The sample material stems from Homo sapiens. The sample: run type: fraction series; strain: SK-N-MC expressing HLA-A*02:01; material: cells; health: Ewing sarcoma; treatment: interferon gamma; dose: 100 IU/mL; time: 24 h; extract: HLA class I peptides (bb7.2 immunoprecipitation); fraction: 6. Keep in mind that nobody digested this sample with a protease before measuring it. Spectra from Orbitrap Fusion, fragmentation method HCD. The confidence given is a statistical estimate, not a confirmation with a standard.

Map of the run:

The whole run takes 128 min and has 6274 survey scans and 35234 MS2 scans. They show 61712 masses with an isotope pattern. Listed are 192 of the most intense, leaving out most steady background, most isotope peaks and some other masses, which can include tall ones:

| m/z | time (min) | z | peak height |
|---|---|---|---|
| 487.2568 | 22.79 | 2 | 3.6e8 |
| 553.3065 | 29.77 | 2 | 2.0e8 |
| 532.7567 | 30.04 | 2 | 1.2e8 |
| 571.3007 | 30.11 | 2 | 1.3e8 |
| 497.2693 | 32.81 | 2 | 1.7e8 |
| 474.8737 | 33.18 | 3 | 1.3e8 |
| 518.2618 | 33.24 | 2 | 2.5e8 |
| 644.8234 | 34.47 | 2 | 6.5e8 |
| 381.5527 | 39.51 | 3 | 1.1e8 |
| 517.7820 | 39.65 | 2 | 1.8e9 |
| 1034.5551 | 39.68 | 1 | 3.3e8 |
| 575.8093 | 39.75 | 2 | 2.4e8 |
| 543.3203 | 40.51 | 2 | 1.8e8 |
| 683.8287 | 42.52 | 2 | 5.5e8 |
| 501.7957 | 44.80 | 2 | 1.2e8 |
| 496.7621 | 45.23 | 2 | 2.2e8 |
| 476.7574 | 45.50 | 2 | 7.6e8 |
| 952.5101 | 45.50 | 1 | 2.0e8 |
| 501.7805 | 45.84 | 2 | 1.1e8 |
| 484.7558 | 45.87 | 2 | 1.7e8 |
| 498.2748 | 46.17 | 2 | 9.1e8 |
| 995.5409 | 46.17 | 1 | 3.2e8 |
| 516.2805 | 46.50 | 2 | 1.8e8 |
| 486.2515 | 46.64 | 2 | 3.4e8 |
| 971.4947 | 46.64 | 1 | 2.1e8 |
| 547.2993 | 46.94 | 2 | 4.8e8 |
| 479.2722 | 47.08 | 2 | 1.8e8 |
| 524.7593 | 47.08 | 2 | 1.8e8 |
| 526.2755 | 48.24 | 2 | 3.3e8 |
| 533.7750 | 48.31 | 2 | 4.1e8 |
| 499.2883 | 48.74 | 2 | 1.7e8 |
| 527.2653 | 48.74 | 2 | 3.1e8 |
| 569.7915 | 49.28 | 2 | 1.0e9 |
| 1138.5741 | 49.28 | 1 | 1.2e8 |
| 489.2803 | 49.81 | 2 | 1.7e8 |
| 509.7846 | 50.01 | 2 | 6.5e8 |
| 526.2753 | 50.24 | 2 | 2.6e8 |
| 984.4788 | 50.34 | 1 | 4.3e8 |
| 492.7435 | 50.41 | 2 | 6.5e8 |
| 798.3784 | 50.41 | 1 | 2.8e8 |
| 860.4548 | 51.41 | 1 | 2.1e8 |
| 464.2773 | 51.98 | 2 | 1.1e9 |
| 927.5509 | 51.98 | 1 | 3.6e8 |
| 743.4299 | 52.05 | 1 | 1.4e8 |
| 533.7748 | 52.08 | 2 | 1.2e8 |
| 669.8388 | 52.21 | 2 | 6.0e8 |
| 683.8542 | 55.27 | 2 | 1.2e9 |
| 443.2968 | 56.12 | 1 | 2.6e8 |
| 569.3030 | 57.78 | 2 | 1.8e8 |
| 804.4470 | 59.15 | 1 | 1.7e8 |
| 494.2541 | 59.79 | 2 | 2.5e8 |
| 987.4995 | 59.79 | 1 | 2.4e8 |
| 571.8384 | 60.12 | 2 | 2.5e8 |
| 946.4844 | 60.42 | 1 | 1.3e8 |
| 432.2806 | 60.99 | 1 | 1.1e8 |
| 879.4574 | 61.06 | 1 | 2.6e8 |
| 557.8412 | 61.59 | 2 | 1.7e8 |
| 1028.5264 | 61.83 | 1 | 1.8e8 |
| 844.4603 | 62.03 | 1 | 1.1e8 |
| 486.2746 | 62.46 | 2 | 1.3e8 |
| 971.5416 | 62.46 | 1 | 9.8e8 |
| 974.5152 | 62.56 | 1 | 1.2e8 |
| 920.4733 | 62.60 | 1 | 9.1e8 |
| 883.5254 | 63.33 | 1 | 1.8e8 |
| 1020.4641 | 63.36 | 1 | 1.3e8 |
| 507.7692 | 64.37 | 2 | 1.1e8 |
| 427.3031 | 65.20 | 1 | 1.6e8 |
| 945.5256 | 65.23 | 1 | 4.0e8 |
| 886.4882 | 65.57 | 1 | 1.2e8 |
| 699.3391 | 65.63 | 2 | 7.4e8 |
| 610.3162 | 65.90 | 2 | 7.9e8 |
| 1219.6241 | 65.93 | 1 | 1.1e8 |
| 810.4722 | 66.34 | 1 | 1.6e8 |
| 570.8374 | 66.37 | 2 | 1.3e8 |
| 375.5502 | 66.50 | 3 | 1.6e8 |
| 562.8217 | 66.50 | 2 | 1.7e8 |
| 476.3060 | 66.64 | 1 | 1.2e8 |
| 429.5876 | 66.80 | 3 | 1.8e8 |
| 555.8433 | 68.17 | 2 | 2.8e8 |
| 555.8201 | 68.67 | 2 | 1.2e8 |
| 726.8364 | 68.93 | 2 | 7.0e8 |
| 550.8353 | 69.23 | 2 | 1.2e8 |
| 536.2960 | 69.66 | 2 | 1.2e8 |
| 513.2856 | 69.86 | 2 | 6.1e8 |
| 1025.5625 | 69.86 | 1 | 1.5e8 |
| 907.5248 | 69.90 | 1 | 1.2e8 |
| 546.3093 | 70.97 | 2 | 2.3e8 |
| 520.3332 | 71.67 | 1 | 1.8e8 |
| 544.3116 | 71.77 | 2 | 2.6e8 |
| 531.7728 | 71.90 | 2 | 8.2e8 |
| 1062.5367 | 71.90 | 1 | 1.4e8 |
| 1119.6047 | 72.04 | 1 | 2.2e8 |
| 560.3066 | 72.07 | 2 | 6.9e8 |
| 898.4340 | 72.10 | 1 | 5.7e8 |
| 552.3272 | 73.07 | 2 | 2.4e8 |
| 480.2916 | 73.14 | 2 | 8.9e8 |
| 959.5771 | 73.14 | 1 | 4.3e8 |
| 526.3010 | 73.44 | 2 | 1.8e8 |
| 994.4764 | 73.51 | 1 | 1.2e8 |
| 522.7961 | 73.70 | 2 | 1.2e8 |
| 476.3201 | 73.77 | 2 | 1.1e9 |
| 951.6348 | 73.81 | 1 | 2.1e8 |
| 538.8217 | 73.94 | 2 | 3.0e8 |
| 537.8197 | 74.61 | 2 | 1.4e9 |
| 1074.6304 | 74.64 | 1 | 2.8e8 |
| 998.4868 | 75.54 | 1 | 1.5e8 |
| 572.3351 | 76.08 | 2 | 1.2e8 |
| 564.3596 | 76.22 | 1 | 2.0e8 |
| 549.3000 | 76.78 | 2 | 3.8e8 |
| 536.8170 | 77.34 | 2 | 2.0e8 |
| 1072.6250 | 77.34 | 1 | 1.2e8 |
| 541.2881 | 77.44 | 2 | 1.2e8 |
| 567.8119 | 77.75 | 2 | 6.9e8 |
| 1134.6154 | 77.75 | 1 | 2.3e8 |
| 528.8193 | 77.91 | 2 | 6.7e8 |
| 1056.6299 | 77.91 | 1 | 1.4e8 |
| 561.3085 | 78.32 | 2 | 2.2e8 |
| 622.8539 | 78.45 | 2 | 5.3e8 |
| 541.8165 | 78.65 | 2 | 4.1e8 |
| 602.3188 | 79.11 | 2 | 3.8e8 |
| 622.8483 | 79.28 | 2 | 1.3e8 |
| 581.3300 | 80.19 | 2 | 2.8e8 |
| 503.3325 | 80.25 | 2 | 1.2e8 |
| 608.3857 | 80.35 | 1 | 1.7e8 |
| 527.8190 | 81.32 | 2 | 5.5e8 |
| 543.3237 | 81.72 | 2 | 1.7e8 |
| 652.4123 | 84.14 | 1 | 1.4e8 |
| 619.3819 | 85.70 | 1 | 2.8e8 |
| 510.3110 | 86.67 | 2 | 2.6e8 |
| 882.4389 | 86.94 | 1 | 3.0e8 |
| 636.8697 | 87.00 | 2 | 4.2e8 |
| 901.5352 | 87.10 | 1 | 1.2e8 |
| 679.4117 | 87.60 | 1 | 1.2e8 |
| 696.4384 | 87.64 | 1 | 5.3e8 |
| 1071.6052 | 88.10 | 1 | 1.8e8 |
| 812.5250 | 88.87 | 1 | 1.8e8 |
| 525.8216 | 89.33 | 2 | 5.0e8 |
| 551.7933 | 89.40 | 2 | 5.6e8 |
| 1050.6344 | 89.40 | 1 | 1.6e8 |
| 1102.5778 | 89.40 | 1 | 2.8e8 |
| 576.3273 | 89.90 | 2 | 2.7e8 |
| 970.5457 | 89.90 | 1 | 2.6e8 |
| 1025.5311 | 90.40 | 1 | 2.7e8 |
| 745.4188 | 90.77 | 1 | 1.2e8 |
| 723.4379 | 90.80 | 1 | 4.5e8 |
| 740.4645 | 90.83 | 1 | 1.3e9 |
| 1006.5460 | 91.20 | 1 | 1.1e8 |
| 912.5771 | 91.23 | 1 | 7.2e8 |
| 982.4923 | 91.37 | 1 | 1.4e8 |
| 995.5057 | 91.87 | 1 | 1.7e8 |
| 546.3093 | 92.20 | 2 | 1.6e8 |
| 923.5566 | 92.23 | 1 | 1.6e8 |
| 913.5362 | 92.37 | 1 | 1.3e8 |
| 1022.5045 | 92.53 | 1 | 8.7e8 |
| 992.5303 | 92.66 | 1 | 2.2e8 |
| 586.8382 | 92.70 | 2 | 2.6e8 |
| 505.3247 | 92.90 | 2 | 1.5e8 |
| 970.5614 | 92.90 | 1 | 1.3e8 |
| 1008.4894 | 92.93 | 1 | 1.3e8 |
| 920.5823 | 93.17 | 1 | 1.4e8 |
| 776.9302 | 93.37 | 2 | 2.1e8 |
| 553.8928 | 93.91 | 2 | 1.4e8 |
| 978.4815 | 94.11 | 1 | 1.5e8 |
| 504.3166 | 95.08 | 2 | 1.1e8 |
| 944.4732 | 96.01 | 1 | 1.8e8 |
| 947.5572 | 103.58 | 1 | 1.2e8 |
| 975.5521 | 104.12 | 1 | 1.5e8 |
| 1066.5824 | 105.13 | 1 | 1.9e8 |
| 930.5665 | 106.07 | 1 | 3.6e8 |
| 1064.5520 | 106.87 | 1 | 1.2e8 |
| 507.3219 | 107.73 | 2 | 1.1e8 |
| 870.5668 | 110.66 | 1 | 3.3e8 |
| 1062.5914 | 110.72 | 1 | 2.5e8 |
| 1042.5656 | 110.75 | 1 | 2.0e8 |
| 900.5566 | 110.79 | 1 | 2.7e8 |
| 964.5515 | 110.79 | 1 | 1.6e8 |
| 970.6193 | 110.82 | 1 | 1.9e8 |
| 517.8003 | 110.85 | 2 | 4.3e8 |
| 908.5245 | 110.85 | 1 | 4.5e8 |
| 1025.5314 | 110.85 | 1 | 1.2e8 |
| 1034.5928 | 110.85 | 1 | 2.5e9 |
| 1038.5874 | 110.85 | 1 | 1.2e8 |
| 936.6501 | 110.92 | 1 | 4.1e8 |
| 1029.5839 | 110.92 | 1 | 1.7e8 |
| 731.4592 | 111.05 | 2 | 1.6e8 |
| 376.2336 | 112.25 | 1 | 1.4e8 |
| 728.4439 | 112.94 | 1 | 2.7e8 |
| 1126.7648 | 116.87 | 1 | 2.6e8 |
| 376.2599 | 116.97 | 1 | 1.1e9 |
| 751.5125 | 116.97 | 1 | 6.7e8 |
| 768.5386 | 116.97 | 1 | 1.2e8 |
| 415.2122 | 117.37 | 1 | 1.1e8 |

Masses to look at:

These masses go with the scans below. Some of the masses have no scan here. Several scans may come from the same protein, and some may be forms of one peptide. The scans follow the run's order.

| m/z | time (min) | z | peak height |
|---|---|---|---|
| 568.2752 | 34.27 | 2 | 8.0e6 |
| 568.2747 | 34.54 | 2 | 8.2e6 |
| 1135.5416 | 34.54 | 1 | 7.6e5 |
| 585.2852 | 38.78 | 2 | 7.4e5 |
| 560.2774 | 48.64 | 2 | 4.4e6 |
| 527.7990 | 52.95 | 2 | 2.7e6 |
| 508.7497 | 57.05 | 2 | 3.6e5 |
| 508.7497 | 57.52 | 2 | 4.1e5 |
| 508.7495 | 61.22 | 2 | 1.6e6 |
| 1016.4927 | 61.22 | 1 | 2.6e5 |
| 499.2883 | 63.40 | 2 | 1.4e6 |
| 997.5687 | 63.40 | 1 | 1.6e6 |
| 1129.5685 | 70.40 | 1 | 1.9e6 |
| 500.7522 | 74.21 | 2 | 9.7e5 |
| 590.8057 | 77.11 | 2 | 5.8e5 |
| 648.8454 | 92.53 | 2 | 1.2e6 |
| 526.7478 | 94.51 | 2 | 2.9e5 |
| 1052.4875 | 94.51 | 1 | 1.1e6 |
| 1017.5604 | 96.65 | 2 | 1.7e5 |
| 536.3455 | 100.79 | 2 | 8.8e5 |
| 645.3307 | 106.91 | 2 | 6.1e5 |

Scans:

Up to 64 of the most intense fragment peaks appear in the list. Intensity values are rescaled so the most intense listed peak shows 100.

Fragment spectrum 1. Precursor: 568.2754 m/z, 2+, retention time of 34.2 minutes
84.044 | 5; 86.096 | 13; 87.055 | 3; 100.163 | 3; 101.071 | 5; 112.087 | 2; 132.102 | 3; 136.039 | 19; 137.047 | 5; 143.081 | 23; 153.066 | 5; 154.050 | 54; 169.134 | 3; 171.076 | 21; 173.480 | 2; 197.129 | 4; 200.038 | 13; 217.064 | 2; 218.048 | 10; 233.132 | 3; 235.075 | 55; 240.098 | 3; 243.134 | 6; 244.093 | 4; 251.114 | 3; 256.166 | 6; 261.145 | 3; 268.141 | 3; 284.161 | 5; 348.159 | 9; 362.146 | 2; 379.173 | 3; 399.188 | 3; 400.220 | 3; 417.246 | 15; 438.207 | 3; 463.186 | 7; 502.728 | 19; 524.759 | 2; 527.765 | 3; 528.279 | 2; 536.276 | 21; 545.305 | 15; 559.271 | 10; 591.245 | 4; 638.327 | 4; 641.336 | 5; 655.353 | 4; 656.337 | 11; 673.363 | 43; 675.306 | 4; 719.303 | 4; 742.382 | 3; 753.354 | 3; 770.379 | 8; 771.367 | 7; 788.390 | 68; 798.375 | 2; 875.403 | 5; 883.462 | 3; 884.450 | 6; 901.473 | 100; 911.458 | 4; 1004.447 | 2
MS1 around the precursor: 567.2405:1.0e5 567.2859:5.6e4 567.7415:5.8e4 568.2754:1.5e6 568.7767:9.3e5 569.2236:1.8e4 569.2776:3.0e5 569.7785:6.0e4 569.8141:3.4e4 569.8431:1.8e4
Fragment ions:
mz,ion
84.044,imm. E-H2O
86.096,imm. L/I
101.071,imm. Q
112.087,imm. R-NH3
132.102,y1
171.076,b2-CH4SO
217.064,b2-H2O
235.075,b2
243.134,y2-H2O
244.093,int(DQ)
261.145,y2
284.161,b3-CH4SO
348.159,b3
399.188,b4-CH4SO
400.220,y3-NH3
417.246,y3
438.207,b7 2+
463.186,b4
502.728,b8 2+
524.759,y8 2+
528.279,y4-NH3
536.276,p-CH4SO 2+
545.305,y4
559.271,p-H2O 2+
591.245,b5
655.353,y5-H2O
656.337,y5-NH3
673.363,y5
719.303,b6
770.379,y6-H2O
771.367,y6-NH3
788.390,y6
875.403,b7
883.462,y7-H2O
884.450,y7-NH3
901.473,y7
1004.447,b8
Best match: SM[+15.9949]LDQQREL
Chance of being right: 99%

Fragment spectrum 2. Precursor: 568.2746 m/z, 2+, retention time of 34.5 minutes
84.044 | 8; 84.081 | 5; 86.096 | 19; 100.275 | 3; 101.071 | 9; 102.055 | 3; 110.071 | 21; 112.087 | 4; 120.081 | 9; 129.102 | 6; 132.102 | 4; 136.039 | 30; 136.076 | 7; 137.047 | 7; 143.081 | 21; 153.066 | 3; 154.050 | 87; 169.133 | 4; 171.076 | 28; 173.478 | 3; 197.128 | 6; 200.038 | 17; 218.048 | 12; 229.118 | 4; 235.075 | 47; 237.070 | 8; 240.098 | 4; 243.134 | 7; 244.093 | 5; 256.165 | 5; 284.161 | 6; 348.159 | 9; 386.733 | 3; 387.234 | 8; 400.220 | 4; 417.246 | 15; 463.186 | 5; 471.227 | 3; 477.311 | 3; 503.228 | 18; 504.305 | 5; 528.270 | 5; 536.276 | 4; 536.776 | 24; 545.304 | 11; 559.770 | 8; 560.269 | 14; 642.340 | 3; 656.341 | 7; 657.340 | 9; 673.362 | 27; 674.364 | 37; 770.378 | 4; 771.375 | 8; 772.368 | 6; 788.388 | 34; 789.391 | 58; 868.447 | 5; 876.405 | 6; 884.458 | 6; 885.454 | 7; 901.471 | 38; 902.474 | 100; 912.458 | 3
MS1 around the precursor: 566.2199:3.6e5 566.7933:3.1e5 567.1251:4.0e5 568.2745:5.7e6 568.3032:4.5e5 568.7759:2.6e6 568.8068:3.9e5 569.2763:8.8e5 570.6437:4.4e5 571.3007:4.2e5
Same precursor as scan 1 and at about the same time. Recurring here: scan 1's b3, b4, y1, y3, y4, y5, y6 and y7.
Fragment ions:
mz,ion
84.044,imm. E-H2O
86.096,imm. L/I
101.071,imm. Q
102.055,imm. E
112.087,imm. R-NH3
132.102,y1
171.076,b2-CH4SO
235.075,b2
243.134,y2-H2O
284.161,b3-CH4SO
348.159,b3
400.220,y3-NH3
417.246,y3
463.186,b4
536.276,p-CH4SO 2+
545.304,y4
656.341,y5-NH3
673.362,y5
770.378,y6-H2O
788.388,y6
901.471,y7
Best match: SM[+15.9949]LDQQREL
Chance of being right: 99%

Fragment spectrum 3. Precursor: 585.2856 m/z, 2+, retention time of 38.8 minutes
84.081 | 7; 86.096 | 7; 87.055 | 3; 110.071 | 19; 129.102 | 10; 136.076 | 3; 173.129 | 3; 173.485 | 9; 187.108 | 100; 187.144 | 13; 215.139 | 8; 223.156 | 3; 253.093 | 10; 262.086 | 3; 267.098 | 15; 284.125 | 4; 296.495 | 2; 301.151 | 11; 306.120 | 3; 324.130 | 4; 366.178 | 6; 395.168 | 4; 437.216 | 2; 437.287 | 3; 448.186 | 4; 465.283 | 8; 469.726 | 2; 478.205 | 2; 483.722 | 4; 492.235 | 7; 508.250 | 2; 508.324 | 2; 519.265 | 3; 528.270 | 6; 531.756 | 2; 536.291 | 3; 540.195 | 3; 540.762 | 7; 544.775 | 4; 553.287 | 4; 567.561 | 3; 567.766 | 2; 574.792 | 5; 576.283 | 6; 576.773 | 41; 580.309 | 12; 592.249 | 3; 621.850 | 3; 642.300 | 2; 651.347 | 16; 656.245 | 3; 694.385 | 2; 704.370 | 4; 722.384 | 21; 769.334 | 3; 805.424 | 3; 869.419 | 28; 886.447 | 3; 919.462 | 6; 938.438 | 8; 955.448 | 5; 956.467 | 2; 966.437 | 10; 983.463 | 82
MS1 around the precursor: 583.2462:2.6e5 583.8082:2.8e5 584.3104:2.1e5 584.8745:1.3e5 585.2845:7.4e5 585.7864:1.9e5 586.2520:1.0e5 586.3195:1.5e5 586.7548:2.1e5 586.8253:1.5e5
Fragment ions:
mz,ion
86.096,imm. L/I
87.055,imm. N
110.071,imm. H
187.108,y2
187.144,a2
215.139,b2
253.093,int(HD)
262.086,int(M[+15.9949]N)
284.125,y3-NH3
301.151,y3
324.130,int(HDA)
366.178,int(LHD)
395.168,int(HDAA)
437.216,int(LHDA)
437.287,a4
448.186,y4
465.283,b4
483.722,b9-NH3 2+
492.235,b9 2+
531.756,b10-H2O 2+
540.762,b10 2+
553.287,p-CH4SO 2+
576.283,p-H2O 2+
576.773,p-NH3 2+
580.309,b5
651.347,b6
694.385,a7
704.370,b7-H2O
722.384,b7
805.424,b8-CH4SO
869.419,b8
919.462,b9-CH4SO
966.437,b9-NH3
983.463,b9
Best match: TLLHDAAM[+15.9949]NPA
Chance of being right: 99%

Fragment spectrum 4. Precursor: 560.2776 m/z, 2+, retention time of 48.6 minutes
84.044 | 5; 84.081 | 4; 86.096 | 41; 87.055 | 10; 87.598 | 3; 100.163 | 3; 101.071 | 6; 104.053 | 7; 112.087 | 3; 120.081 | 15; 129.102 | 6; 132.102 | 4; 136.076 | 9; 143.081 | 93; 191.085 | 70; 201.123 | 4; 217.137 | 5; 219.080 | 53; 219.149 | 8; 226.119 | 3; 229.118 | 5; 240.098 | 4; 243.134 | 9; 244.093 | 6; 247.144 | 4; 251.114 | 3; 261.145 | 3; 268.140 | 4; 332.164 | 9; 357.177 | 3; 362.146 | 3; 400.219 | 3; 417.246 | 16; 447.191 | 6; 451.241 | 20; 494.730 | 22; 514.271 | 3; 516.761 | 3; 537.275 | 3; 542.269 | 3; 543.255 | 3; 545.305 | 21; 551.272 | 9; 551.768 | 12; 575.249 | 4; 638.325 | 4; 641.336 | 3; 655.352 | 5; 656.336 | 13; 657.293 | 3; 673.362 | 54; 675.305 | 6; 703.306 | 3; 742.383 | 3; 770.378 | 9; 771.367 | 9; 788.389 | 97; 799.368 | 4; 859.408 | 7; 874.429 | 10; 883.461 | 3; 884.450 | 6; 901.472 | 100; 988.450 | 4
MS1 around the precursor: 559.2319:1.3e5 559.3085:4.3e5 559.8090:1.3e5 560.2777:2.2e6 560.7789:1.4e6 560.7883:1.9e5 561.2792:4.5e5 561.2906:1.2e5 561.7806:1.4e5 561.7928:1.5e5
Compared with scan 2, the neutral mass is about 15.99 Da lighter. Recurring here: scan 2's y1, y3, y4, y5, y6 and y7. Shifted by that mass: scan 2's b2 to 219.080, b3 to 332.164, b4 to 447.191.
Fragment ions:
mz,ion
84.044,imm. E-H2O
86.096,imm. L/I
101.071,imm. Q
104.053,imm. M
112.087,imm. R-NH3
132.102,y1
191.085,a2
201.123,int(LD-CO)
219.080,b2
229.118,int(LD)
243.134,y2-H2O
244.093,int(DQ)
261.145,y2
332.164,b3
357.177,int(LDQ)
400.219,y3-NH3
417.246,y3
447.191,b4
451.241,y7 2+
494.730,b8 2+
516.761,y8 2+
542.269,int(QQRE)
545.305,y4
551.272,p-H2O 2+
551.768,p-NH3 2+
575.249,b5
655.352,y5-H2O
656.336,y5-NH3
673.362,y5
703.306,b6
770.378,y6-H2O
771.367,y6-NH3
788.389,y6
859.408,b7
883.461,y7-H2O
884.450,y7-NH3
901.472,y7
988.450,b8
Best match: SMLDQQREL
Chance of being right: 99%

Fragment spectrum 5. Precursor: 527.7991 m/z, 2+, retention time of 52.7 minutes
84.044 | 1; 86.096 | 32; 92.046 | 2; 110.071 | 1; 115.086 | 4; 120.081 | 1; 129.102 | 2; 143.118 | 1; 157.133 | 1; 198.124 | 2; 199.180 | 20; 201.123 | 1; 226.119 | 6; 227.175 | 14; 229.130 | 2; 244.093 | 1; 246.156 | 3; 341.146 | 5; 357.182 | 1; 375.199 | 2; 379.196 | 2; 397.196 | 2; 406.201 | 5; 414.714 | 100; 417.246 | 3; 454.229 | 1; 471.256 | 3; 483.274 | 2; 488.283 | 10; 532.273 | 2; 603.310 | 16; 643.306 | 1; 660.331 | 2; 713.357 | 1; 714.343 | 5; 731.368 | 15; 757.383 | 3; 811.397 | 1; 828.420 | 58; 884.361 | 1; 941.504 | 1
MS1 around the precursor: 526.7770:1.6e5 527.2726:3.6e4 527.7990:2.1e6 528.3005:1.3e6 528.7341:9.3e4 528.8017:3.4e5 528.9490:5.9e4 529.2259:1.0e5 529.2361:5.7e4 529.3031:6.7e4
Fragment ions:
mz,ion
84.044,imm. E-H2O
86.096,imm. L/I
198.124,int(PQ-CO)
199.180,a2
226.119,int(PQ)
227.175,b2
229.130,y2-NH3
244.093,int(QD)
246.156,y2
341.146,int(PQD)
375.199,y3
406.201,y7-NH3 2+
414.714,y7 2+
454.229,int(LPQD)
471.256,y8 2+
483.274,b8 2+
488.283,y4
603.310,y5
713.357,y6-H2O
714.343,y6-NH3
731.368,y6
811.397,y7-NH3
828.420,y7
941.504,y8
Best match: ILPQDLERA
Chance of being right: 99%

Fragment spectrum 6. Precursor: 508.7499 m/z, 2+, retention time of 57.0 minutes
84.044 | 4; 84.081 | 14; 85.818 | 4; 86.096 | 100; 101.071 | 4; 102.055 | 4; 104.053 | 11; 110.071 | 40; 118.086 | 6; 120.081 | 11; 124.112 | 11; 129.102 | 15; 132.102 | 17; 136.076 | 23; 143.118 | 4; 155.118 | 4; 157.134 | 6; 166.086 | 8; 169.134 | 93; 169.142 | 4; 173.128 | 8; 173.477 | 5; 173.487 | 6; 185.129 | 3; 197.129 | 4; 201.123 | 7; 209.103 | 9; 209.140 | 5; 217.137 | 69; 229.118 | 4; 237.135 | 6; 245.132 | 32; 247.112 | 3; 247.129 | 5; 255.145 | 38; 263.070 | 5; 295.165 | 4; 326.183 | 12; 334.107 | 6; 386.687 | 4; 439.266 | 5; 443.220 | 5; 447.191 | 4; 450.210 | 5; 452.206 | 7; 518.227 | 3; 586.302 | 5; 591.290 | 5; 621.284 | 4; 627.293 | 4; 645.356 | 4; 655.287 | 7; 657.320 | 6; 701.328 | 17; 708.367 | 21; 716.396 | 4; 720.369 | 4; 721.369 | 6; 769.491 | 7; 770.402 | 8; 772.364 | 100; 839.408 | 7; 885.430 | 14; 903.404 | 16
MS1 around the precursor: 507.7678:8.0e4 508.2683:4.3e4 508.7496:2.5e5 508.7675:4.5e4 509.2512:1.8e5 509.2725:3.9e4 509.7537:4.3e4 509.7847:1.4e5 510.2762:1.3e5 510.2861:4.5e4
Fragment ions:
mz,ion
86.096,imm. L/I
104.053,imm. M
110.071,imm. H
118.086,y1
157.134,int(LA-CO)
185.129,int(LA)
209.103,int(AH)
217.137,a2
237.135,y2-H2O
245.132,b2
255.145,y2
263.070,int(DM[+15.9949])
326.183,y3
334.107,int(ADM[+15.9949])
386.687,y7 2+
439.266,y4
447.191,int(ADM[+15.9949]L)
450.210,b8 2+
452.206,y8 2+
586.302,y5
701.328,y6
708.367,y7-CH4SO
772.364,y7
839.408,y8-CH4SO
903.404,y8
Best match: LMADM[+15.9949]LAHV
Chance of being right: 99%

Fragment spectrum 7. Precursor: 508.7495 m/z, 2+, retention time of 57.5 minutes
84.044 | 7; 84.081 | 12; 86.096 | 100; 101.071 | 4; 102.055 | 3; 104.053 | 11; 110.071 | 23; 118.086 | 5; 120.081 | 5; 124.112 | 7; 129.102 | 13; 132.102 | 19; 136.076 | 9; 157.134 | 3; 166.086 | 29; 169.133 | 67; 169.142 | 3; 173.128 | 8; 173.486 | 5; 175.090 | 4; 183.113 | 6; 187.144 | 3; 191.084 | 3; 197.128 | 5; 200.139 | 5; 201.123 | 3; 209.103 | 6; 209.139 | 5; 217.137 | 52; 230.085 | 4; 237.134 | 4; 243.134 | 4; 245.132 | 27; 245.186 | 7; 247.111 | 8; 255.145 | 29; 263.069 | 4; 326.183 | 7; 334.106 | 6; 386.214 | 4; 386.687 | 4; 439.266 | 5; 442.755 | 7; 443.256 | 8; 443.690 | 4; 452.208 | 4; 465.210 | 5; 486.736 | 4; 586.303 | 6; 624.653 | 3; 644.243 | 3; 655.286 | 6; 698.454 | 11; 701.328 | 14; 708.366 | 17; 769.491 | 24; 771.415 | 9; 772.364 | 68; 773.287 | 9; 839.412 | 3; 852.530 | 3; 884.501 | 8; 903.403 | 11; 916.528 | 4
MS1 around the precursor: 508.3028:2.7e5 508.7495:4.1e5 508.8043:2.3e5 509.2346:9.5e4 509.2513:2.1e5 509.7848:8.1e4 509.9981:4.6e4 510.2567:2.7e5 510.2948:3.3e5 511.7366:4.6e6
Same precursor as scan 6 and at about the same time. Recurring here: scan 6's y3, y4, y5, y6, y7, y7 2+, y8 and y8 2+.
Fragment ions:
mz,ion
86.096,imm. L/I
104.053,imm. M
110.071,imm. H
118.086,y1
209.103,int(AH)
217.137,a2
237.134,y2-H2O
245.132,b2
255.145,y2
263.069,int(DM[+15.9949])
326.183,y3
334.106,int(ADM[+15.9949])
386.687,y7 2+
439.266,y4
452.208,y8 2+
586.303,y5
701.328,y6
708.366,y7-CH4SO
772.364,y7
839.412,y8-CH4SO
903.403,y8
Best match: LMADM[+15.9949]LAHV
Chance of being right: 99%
Further peaks fit a co-eluting peptide: VM[+15.9949]APRTVLL/2 at m/z 508.30, with y1 132.102, y2 245.186, b2 247.111, y6 698.454, y7 769.491, b7 771.415, b8 884.501, y8 916.528

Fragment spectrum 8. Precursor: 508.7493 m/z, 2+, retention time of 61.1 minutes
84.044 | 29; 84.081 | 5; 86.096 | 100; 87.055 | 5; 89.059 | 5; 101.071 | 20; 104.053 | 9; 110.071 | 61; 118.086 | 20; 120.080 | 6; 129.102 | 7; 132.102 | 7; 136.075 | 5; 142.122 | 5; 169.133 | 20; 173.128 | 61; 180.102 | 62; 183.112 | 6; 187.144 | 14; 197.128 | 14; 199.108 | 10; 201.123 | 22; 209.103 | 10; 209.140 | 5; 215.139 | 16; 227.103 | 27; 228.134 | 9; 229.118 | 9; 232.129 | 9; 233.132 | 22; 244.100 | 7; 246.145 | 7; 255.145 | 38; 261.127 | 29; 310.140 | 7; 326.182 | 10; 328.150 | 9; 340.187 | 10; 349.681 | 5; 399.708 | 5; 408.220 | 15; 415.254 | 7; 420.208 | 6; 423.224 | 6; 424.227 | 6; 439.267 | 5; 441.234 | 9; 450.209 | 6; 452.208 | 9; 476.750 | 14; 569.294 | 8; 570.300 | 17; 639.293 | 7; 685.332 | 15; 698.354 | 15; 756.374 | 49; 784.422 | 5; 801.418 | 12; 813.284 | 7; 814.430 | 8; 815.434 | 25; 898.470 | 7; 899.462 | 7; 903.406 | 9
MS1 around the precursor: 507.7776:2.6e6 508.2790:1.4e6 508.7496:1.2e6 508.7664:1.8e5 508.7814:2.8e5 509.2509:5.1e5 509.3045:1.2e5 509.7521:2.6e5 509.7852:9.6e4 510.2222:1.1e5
Same precursor as scan 7, but 4 min later. A modification may sit on another residue here, which would move the fragments between the two sites. The peaks in common include that scan's y1, y2, y3, y4, y8 and y8 2+.
Fragment ions:
mz,ion
86.096,imm. L/I
104.053,imm. M
110.071,imm. H
118.086,y1
197.128,b2-CH4SO
233.132,a2
255.145,y2
261.127,b2
326.182,y3
420.208,y8-CH4SO 2+
439.267,y4
450.209,b8 2+
452.208,y8 2+
476.750,p-CH4SO 2+
685.332,y6
698.354,b7-CH4SO
756.374,y7
903.406,y8
Best match: LM[+15.9949]ADMLAHV
Chance of being right: 99%

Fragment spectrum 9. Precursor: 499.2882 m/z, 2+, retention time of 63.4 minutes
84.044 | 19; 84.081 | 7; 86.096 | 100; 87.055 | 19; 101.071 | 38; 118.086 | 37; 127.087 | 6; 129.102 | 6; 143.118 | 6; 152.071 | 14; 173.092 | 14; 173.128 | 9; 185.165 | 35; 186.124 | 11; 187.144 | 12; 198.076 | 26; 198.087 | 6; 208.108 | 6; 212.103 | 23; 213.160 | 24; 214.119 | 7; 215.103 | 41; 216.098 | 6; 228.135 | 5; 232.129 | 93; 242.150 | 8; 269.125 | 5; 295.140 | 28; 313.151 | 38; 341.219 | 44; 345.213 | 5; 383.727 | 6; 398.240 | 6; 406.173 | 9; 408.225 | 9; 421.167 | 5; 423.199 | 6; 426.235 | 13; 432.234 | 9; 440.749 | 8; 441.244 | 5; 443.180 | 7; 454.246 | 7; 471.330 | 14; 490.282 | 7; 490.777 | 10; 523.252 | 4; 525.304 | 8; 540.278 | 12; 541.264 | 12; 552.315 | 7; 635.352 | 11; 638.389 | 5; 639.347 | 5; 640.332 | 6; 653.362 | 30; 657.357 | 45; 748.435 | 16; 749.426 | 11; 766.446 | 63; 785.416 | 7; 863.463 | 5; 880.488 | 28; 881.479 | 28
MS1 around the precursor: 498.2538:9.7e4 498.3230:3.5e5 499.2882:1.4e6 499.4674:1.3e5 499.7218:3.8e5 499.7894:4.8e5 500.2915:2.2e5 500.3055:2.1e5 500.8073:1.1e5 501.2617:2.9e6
Fragment ions:
mz,ion
84.044,imm. Q-NH3
86.096,imm. L/I
87.055,imm. N
101.071,imm. Q
118.086,y1
185.165,a2
198.087,int(NT-H2O)
212.103,int(PN)
213.160,b2
214.119,y2-H2O
215.103,y2-NH3
216.098,int(NT)
228.135,int(IN)
232.129,y2
242.150,int(LQ)
295.140,int(PNT-H2O)
313.151,int(PNT)
341.219,b3
345.213,y3
426.235,int(PNTI)
490.282,p-H2O 2+
490.777,p-NH3 2+
540.278,int(PNTIN)
552.315,b5
635.352,b6-H2O
639.347,y6-H2O
640.332,y6-NH3
653.362,b6
657.357,y6
748.435,b7-H2O
749.426,b7-NH3
766.446,b7
785.416,y7
863.463,b8-NH3
880.488,b8
881.479,y8-NH3
Best match: VLQPNTINV
Chance of being right: 99%

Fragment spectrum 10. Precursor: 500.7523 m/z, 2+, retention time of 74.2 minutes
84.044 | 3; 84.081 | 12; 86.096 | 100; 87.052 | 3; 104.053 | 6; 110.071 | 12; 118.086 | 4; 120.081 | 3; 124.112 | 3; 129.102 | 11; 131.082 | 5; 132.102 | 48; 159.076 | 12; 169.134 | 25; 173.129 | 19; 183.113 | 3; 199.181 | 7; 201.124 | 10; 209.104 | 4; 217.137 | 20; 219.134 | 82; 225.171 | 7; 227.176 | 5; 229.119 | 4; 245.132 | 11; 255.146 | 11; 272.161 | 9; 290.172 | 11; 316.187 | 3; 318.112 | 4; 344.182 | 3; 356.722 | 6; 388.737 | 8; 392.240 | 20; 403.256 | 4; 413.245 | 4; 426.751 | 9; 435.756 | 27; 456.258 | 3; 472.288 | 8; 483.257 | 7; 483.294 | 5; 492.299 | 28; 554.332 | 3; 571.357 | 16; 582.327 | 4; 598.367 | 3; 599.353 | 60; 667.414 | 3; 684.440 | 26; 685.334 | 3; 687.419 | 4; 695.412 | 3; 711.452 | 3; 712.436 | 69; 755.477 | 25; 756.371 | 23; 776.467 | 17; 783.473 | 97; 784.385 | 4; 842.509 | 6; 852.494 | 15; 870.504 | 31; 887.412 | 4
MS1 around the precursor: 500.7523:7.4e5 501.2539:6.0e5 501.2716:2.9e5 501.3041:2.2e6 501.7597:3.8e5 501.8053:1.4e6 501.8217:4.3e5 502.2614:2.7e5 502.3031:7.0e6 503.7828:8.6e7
Compared with scan 8, this peptide measures about 15.99 Da lighter. The peaks in common include scan 8's y1, y2, y6 and y7. Shifted by that mass: that scan's b2 to 245.132, y8 to 887.412.
Fragment ions:
mz,ion
86.096,imm. L/I
104.053,imm. M
110.071,imm. H
118.086,y1
217.137,a2
245.132,b2
255.146,y2
685.334,y6
756.371,y7
887.412,y8
Best match: LMADMLAHV
Chance of being right: 99%

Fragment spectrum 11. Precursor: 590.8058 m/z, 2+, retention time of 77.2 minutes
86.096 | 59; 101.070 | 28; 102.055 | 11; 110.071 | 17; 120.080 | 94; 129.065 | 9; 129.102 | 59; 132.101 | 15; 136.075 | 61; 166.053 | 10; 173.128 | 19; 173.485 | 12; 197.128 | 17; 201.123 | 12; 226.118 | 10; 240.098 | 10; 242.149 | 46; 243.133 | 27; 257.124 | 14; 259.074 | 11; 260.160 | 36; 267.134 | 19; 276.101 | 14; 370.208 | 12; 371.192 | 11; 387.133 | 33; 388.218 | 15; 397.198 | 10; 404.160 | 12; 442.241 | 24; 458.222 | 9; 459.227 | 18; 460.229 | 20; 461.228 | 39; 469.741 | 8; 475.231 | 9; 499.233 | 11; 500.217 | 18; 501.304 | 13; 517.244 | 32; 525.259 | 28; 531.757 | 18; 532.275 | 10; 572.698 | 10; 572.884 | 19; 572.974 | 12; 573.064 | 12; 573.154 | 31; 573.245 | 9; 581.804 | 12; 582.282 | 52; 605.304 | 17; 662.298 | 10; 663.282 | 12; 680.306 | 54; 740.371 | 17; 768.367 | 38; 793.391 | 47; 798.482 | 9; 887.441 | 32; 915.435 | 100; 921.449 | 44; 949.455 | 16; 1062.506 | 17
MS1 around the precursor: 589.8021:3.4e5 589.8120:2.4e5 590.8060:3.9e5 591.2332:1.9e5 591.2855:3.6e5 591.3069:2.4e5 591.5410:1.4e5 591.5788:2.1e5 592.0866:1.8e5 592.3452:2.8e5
Fragment ions:
mz,ion
86.096,imm. L/I
101.070,a1
132.101,y1
136.075,imm. Y
242.149,y2-H2O
243.133,y2-NH3
257.124,int(QQ)
259.074,b2-NH3
260.160,y2
276.101,b2
370.208,y3-H2O
371.192,y3-NH3
387.133,b3-NH3
388.218,y3
404.160,b3
499.233,b4-H2O
500.217,b4-NH3
501.304,y4
517.244,b4
581.804,p-H2O 2+
662.298,b5-H2O
663.282,b5-NH3
680.306,b5
793.391,b6
921.449,b7
Best match: QM[+15.9949]QLYLQQL
Chance of being right: 99%

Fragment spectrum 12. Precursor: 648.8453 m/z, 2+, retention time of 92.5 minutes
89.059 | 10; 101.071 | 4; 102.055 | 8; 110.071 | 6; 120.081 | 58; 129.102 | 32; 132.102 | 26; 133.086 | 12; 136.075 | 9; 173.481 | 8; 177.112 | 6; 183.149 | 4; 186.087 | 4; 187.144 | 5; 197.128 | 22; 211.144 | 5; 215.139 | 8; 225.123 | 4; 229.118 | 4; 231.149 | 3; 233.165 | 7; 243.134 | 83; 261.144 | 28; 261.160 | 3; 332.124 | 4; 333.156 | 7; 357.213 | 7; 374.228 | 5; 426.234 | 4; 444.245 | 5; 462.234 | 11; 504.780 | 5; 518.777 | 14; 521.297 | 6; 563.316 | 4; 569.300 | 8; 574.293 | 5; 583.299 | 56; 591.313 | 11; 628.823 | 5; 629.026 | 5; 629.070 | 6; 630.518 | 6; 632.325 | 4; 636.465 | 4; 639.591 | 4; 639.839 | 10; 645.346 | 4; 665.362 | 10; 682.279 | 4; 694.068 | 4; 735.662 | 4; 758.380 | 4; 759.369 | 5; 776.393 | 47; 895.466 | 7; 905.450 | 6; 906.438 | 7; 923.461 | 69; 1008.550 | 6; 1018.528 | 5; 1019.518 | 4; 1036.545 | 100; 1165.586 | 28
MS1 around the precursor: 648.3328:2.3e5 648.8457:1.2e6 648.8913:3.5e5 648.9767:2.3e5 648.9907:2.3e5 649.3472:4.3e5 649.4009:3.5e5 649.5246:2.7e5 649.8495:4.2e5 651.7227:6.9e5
Fragment ions:
mz,ion
101.071,imm. Q
102.055,imm. E
120.081,imm. F
132.102,y1
186.087,int(GQ)
229.118,int(LD)
233.165,int(FI-CO)
243.134,y2-H2O
261.144,y2
261.160,int(FI)
333.156,int(FGQ)
357.213,b3
374.228,y3
426.234,b4-H2O
444.245,b4
462.234,b8 2+
518.777,b9 2+
521.297,y4
563.316,a5
574.293,b5-NH3
583.299,b10 2+
591.313,b5
632.325,y5-NH3
639.839,p-H2O 2+
758.380,b7-H2O
759.369,b7-NH3
776.393,b7
895.466,a8
905.450,b8-H2O
906.438,b8-NH3
923.461,b8
1008.550,a9
1018.528,b9-H2O
1019.518,b9-NH3
1036.545,b9
1165.586,b10
Best match: KLDSFGQFIEL
Chance of being right: 99%

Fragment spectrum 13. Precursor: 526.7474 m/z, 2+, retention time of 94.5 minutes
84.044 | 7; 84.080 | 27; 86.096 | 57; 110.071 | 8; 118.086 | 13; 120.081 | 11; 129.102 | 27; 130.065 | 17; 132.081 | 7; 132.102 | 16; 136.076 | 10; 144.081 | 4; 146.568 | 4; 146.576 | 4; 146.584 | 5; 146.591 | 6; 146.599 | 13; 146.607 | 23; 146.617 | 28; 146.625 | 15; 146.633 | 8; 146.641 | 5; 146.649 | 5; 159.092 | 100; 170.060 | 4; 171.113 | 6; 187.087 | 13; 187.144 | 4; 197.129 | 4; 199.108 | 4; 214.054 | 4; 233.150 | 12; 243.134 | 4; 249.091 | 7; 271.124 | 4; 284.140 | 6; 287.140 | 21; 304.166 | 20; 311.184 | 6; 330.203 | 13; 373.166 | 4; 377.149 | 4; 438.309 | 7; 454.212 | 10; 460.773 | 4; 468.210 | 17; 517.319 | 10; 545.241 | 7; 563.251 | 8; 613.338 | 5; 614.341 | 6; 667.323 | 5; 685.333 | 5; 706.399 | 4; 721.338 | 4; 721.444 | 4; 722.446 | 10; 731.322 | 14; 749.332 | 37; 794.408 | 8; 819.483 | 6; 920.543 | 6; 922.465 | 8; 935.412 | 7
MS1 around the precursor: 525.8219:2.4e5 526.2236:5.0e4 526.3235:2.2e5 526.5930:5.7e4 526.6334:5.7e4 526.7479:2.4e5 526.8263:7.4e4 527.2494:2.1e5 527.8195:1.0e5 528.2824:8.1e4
Fragment ions:
mz,ion
118.086,y1
159.092,imm. W
249.091,b2
304.166,y2
377.149,b4
545.241,b6-H2O
563.251,b6
685.333,b7-CH4SO
721.338,a7
731.322,b7-H2O
749.332,b7
935.412,b8
Best match: TM[+15.9949]AGSVWWV
Chance of being right: 99%
Further peaks fit a co-eluting peptide: KLPVPWPTL/2 at m/z 525.82, with y1 132.102, y2 233.150, y3 330.203, b4 438.309, y5 613.338, b6 721.444

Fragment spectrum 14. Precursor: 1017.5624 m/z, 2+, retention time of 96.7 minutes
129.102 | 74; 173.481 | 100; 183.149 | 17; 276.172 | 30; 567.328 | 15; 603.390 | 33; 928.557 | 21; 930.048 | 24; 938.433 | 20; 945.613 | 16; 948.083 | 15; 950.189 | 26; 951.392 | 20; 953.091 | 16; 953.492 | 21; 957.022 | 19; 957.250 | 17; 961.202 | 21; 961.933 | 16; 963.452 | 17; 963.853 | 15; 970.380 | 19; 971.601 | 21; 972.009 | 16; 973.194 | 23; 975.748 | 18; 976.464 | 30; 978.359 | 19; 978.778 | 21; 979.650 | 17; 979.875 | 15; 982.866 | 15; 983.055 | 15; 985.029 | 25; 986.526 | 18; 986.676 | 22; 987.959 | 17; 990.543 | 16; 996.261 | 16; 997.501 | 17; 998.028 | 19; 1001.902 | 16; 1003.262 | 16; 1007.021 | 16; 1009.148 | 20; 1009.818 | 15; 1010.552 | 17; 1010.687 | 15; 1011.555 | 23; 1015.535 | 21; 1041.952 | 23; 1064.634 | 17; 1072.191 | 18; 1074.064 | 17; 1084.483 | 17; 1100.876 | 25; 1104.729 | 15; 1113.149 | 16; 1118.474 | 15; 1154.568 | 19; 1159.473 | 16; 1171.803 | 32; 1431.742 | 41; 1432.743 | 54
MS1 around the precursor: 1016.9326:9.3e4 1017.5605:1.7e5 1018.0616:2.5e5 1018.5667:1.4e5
Fragment ions: none made
Best match: unknown

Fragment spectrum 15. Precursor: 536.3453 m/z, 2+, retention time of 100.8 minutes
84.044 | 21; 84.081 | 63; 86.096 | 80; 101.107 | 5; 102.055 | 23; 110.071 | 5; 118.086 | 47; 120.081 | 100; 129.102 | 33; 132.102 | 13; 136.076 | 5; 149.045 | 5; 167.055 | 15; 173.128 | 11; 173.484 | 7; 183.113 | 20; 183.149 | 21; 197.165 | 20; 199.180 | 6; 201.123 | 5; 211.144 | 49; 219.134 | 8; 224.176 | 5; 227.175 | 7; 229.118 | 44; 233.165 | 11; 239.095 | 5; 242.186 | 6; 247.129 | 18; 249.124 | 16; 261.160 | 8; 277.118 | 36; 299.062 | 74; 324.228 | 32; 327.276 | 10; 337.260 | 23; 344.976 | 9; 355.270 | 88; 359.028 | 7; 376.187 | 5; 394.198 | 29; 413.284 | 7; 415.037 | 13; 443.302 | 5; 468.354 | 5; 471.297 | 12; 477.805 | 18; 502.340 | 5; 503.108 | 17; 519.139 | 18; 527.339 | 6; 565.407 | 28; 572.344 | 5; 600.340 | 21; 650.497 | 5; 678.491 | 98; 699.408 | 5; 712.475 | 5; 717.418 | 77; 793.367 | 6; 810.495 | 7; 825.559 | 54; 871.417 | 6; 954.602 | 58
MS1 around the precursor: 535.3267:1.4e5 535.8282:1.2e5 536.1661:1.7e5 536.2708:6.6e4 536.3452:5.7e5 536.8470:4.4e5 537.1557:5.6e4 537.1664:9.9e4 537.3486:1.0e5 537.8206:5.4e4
Fragment ions:
mz,ion
84.044,imm. E-H2O
84.081,imm. K-NH3
86.096,imm. L/I
101.107,a1
102.055,imm. E
118.086,y1
120.081,imm. F
183.149,int(IP-CO)
199.180,int(LI-CO)
211.144,int(IP)
224.176,b2-H2O
227.175,int(LI)
229.118,y2-H2O
233.165,int(IF-CO)
242.186,b2
247.129,y2
249.124,int(FE-CO)
261.160,int(IF)
277.118,int(FE)
324.228,int(LIP)
327.276,a3
337.260,b3-H2O
355.270,b3
376.187,y3-H2O
394.198,y3
413.284,b7 2+
471.297,int(PLIF)
477.805,b8 2+
527.339,p-H2O 2+
565.407,b5
600.340,int(PLIFE)
650.497,a6
678.491,b6
699.408,y6-H2O
717.418,y6
825.559,b7
954.602,b8
Best match: KLIPLIFEV
Chance of being right: 99%

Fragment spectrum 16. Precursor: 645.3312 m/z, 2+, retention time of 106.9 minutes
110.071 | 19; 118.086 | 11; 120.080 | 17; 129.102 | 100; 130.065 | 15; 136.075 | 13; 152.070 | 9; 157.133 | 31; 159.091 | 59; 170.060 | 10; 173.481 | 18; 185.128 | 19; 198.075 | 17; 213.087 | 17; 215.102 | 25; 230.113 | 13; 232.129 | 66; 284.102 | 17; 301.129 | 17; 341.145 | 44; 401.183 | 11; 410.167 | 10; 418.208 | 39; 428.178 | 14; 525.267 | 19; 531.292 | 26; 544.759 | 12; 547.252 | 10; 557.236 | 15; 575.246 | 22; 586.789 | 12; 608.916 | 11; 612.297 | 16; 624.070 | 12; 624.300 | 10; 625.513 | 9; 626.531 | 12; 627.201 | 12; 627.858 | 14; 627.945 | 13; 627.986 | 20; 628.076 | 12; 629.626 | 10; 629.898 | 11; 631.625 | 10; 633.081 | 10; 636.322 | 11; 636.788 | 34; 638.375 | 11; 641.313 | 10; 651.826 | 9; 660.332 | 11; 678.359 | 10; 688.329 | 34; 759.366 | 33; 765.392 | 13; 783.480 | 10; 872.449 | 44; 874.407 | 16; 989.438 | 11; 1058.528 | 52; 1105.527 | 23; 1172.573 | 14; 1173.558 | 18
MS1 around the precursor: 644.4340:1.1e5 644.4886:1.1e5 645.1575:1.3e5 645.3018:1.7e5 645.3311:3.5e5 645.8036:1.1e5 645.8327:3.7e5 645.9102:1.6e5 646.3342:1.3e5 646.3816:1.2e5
Fragment ions:
mz,ion
118.086,y1
120.080,imm. F
157.133,a2
159.091,imm. W
185.128,b2
213.087,int(PD)
215.102,y2-NH3
232.129,y2
301.129,int(WN)
341.145,int(PDQ)
401.183,y3-NH3
418.208,y3
428.178,int(PDQS)
525.267,b5
531.292,y4
575.246,int(PDQSF)
612.297,b6
636.322,p-H2O 2+
678.359,y5
688.329,int(PDQSFL)
759.366,b7
765.392,y6
872.449,b8
1058.528,b9
1105.527,y9
1172.573,b10
Best match: ALPDQSFLWNV
Chance of being right: 99%

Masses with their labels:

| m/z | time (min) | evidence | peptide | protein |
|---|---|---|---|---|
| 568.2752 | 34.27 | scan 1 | SM[+15.9949]LDQQREL | BRD4 |
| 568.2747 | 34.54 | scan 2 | SM[+15.9949]LDQQREL | BRD4 |
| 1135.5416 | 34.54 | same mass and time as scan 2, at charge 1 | SM[+15.9949]LDQQREL | BRD4 |
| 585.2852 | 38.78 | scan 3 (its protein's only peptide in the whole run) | TLLHDAAM[+15.9949]NPA | SLC25A28 (rests on one peptide) |
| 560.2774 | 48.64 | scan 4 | SMLDQQREL | BRD4 |
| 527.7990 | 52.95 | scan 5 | ILPQDLERA | SURF6 |
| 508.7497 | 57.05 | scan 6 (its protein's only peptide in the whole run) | LMADM[+15.9949]LAHV | MBD3 (rests on one peptide) |
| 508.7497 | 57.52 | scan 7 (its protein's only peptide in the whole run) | LMADM[+15.9949]LAHV | MBD3 (rests on one peptide) |
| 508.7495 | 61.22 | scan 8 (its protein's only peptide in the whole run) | LM[+15.9949]ADMLAHV | MBD3 (rests on one peptide) |
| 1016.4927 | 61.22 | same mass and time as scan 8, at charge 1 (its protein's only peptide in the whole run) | LM[+15.9949]ADMLAHV | MBD3 (rests on one peptide) |
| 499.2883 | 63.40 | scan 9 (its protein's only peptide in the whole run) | VLQPNTINV | BAP1 (rests on one peptide) |
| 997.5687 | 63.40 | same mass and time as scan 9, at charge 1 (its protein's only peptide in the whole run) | VLQPNTINV | BAP1 (rests on one peptide) |
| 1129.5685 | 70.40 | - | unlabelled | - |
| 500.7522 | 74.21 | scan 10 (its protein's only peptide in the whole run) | LMADMLAHV | MBD3 (rests on one peptide) |
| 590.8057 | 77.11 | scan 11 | QM[+15.9949]QLYLQQL | BRD4 |
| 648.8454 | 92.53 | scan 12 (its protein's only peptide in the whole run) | KLDSFGQFIEL | FBXO38 (rests on one peptide) |
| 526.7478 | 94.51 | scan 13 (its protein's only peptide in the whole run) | TM[+15.9949]AGSVWWV | FZD3 (rests on one peptide) |
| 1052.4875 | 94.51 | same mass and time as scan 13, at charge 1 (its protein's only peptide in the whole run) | TM[+15.9949]AGSVWWV | FZD3 (rests on one peptide) |
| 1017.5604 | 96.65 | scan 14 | unlabelled | - |
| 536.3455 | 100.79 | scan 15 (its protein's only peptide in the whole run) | KLIPLIFEV | ULK4 (rests on one peptide) |
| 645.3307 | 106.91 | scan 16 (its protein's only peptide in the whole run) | ALPDQSFLWNV | PDCD6 (rests on one peptide) |

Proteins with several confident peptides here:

- Scans 1, 2, 4 and 11: 2 peptides of Bromodomain-containing protein 4 (BRD4, O60885). These scans cover residues 927-935 and 1319-1327 of its 1362 residues.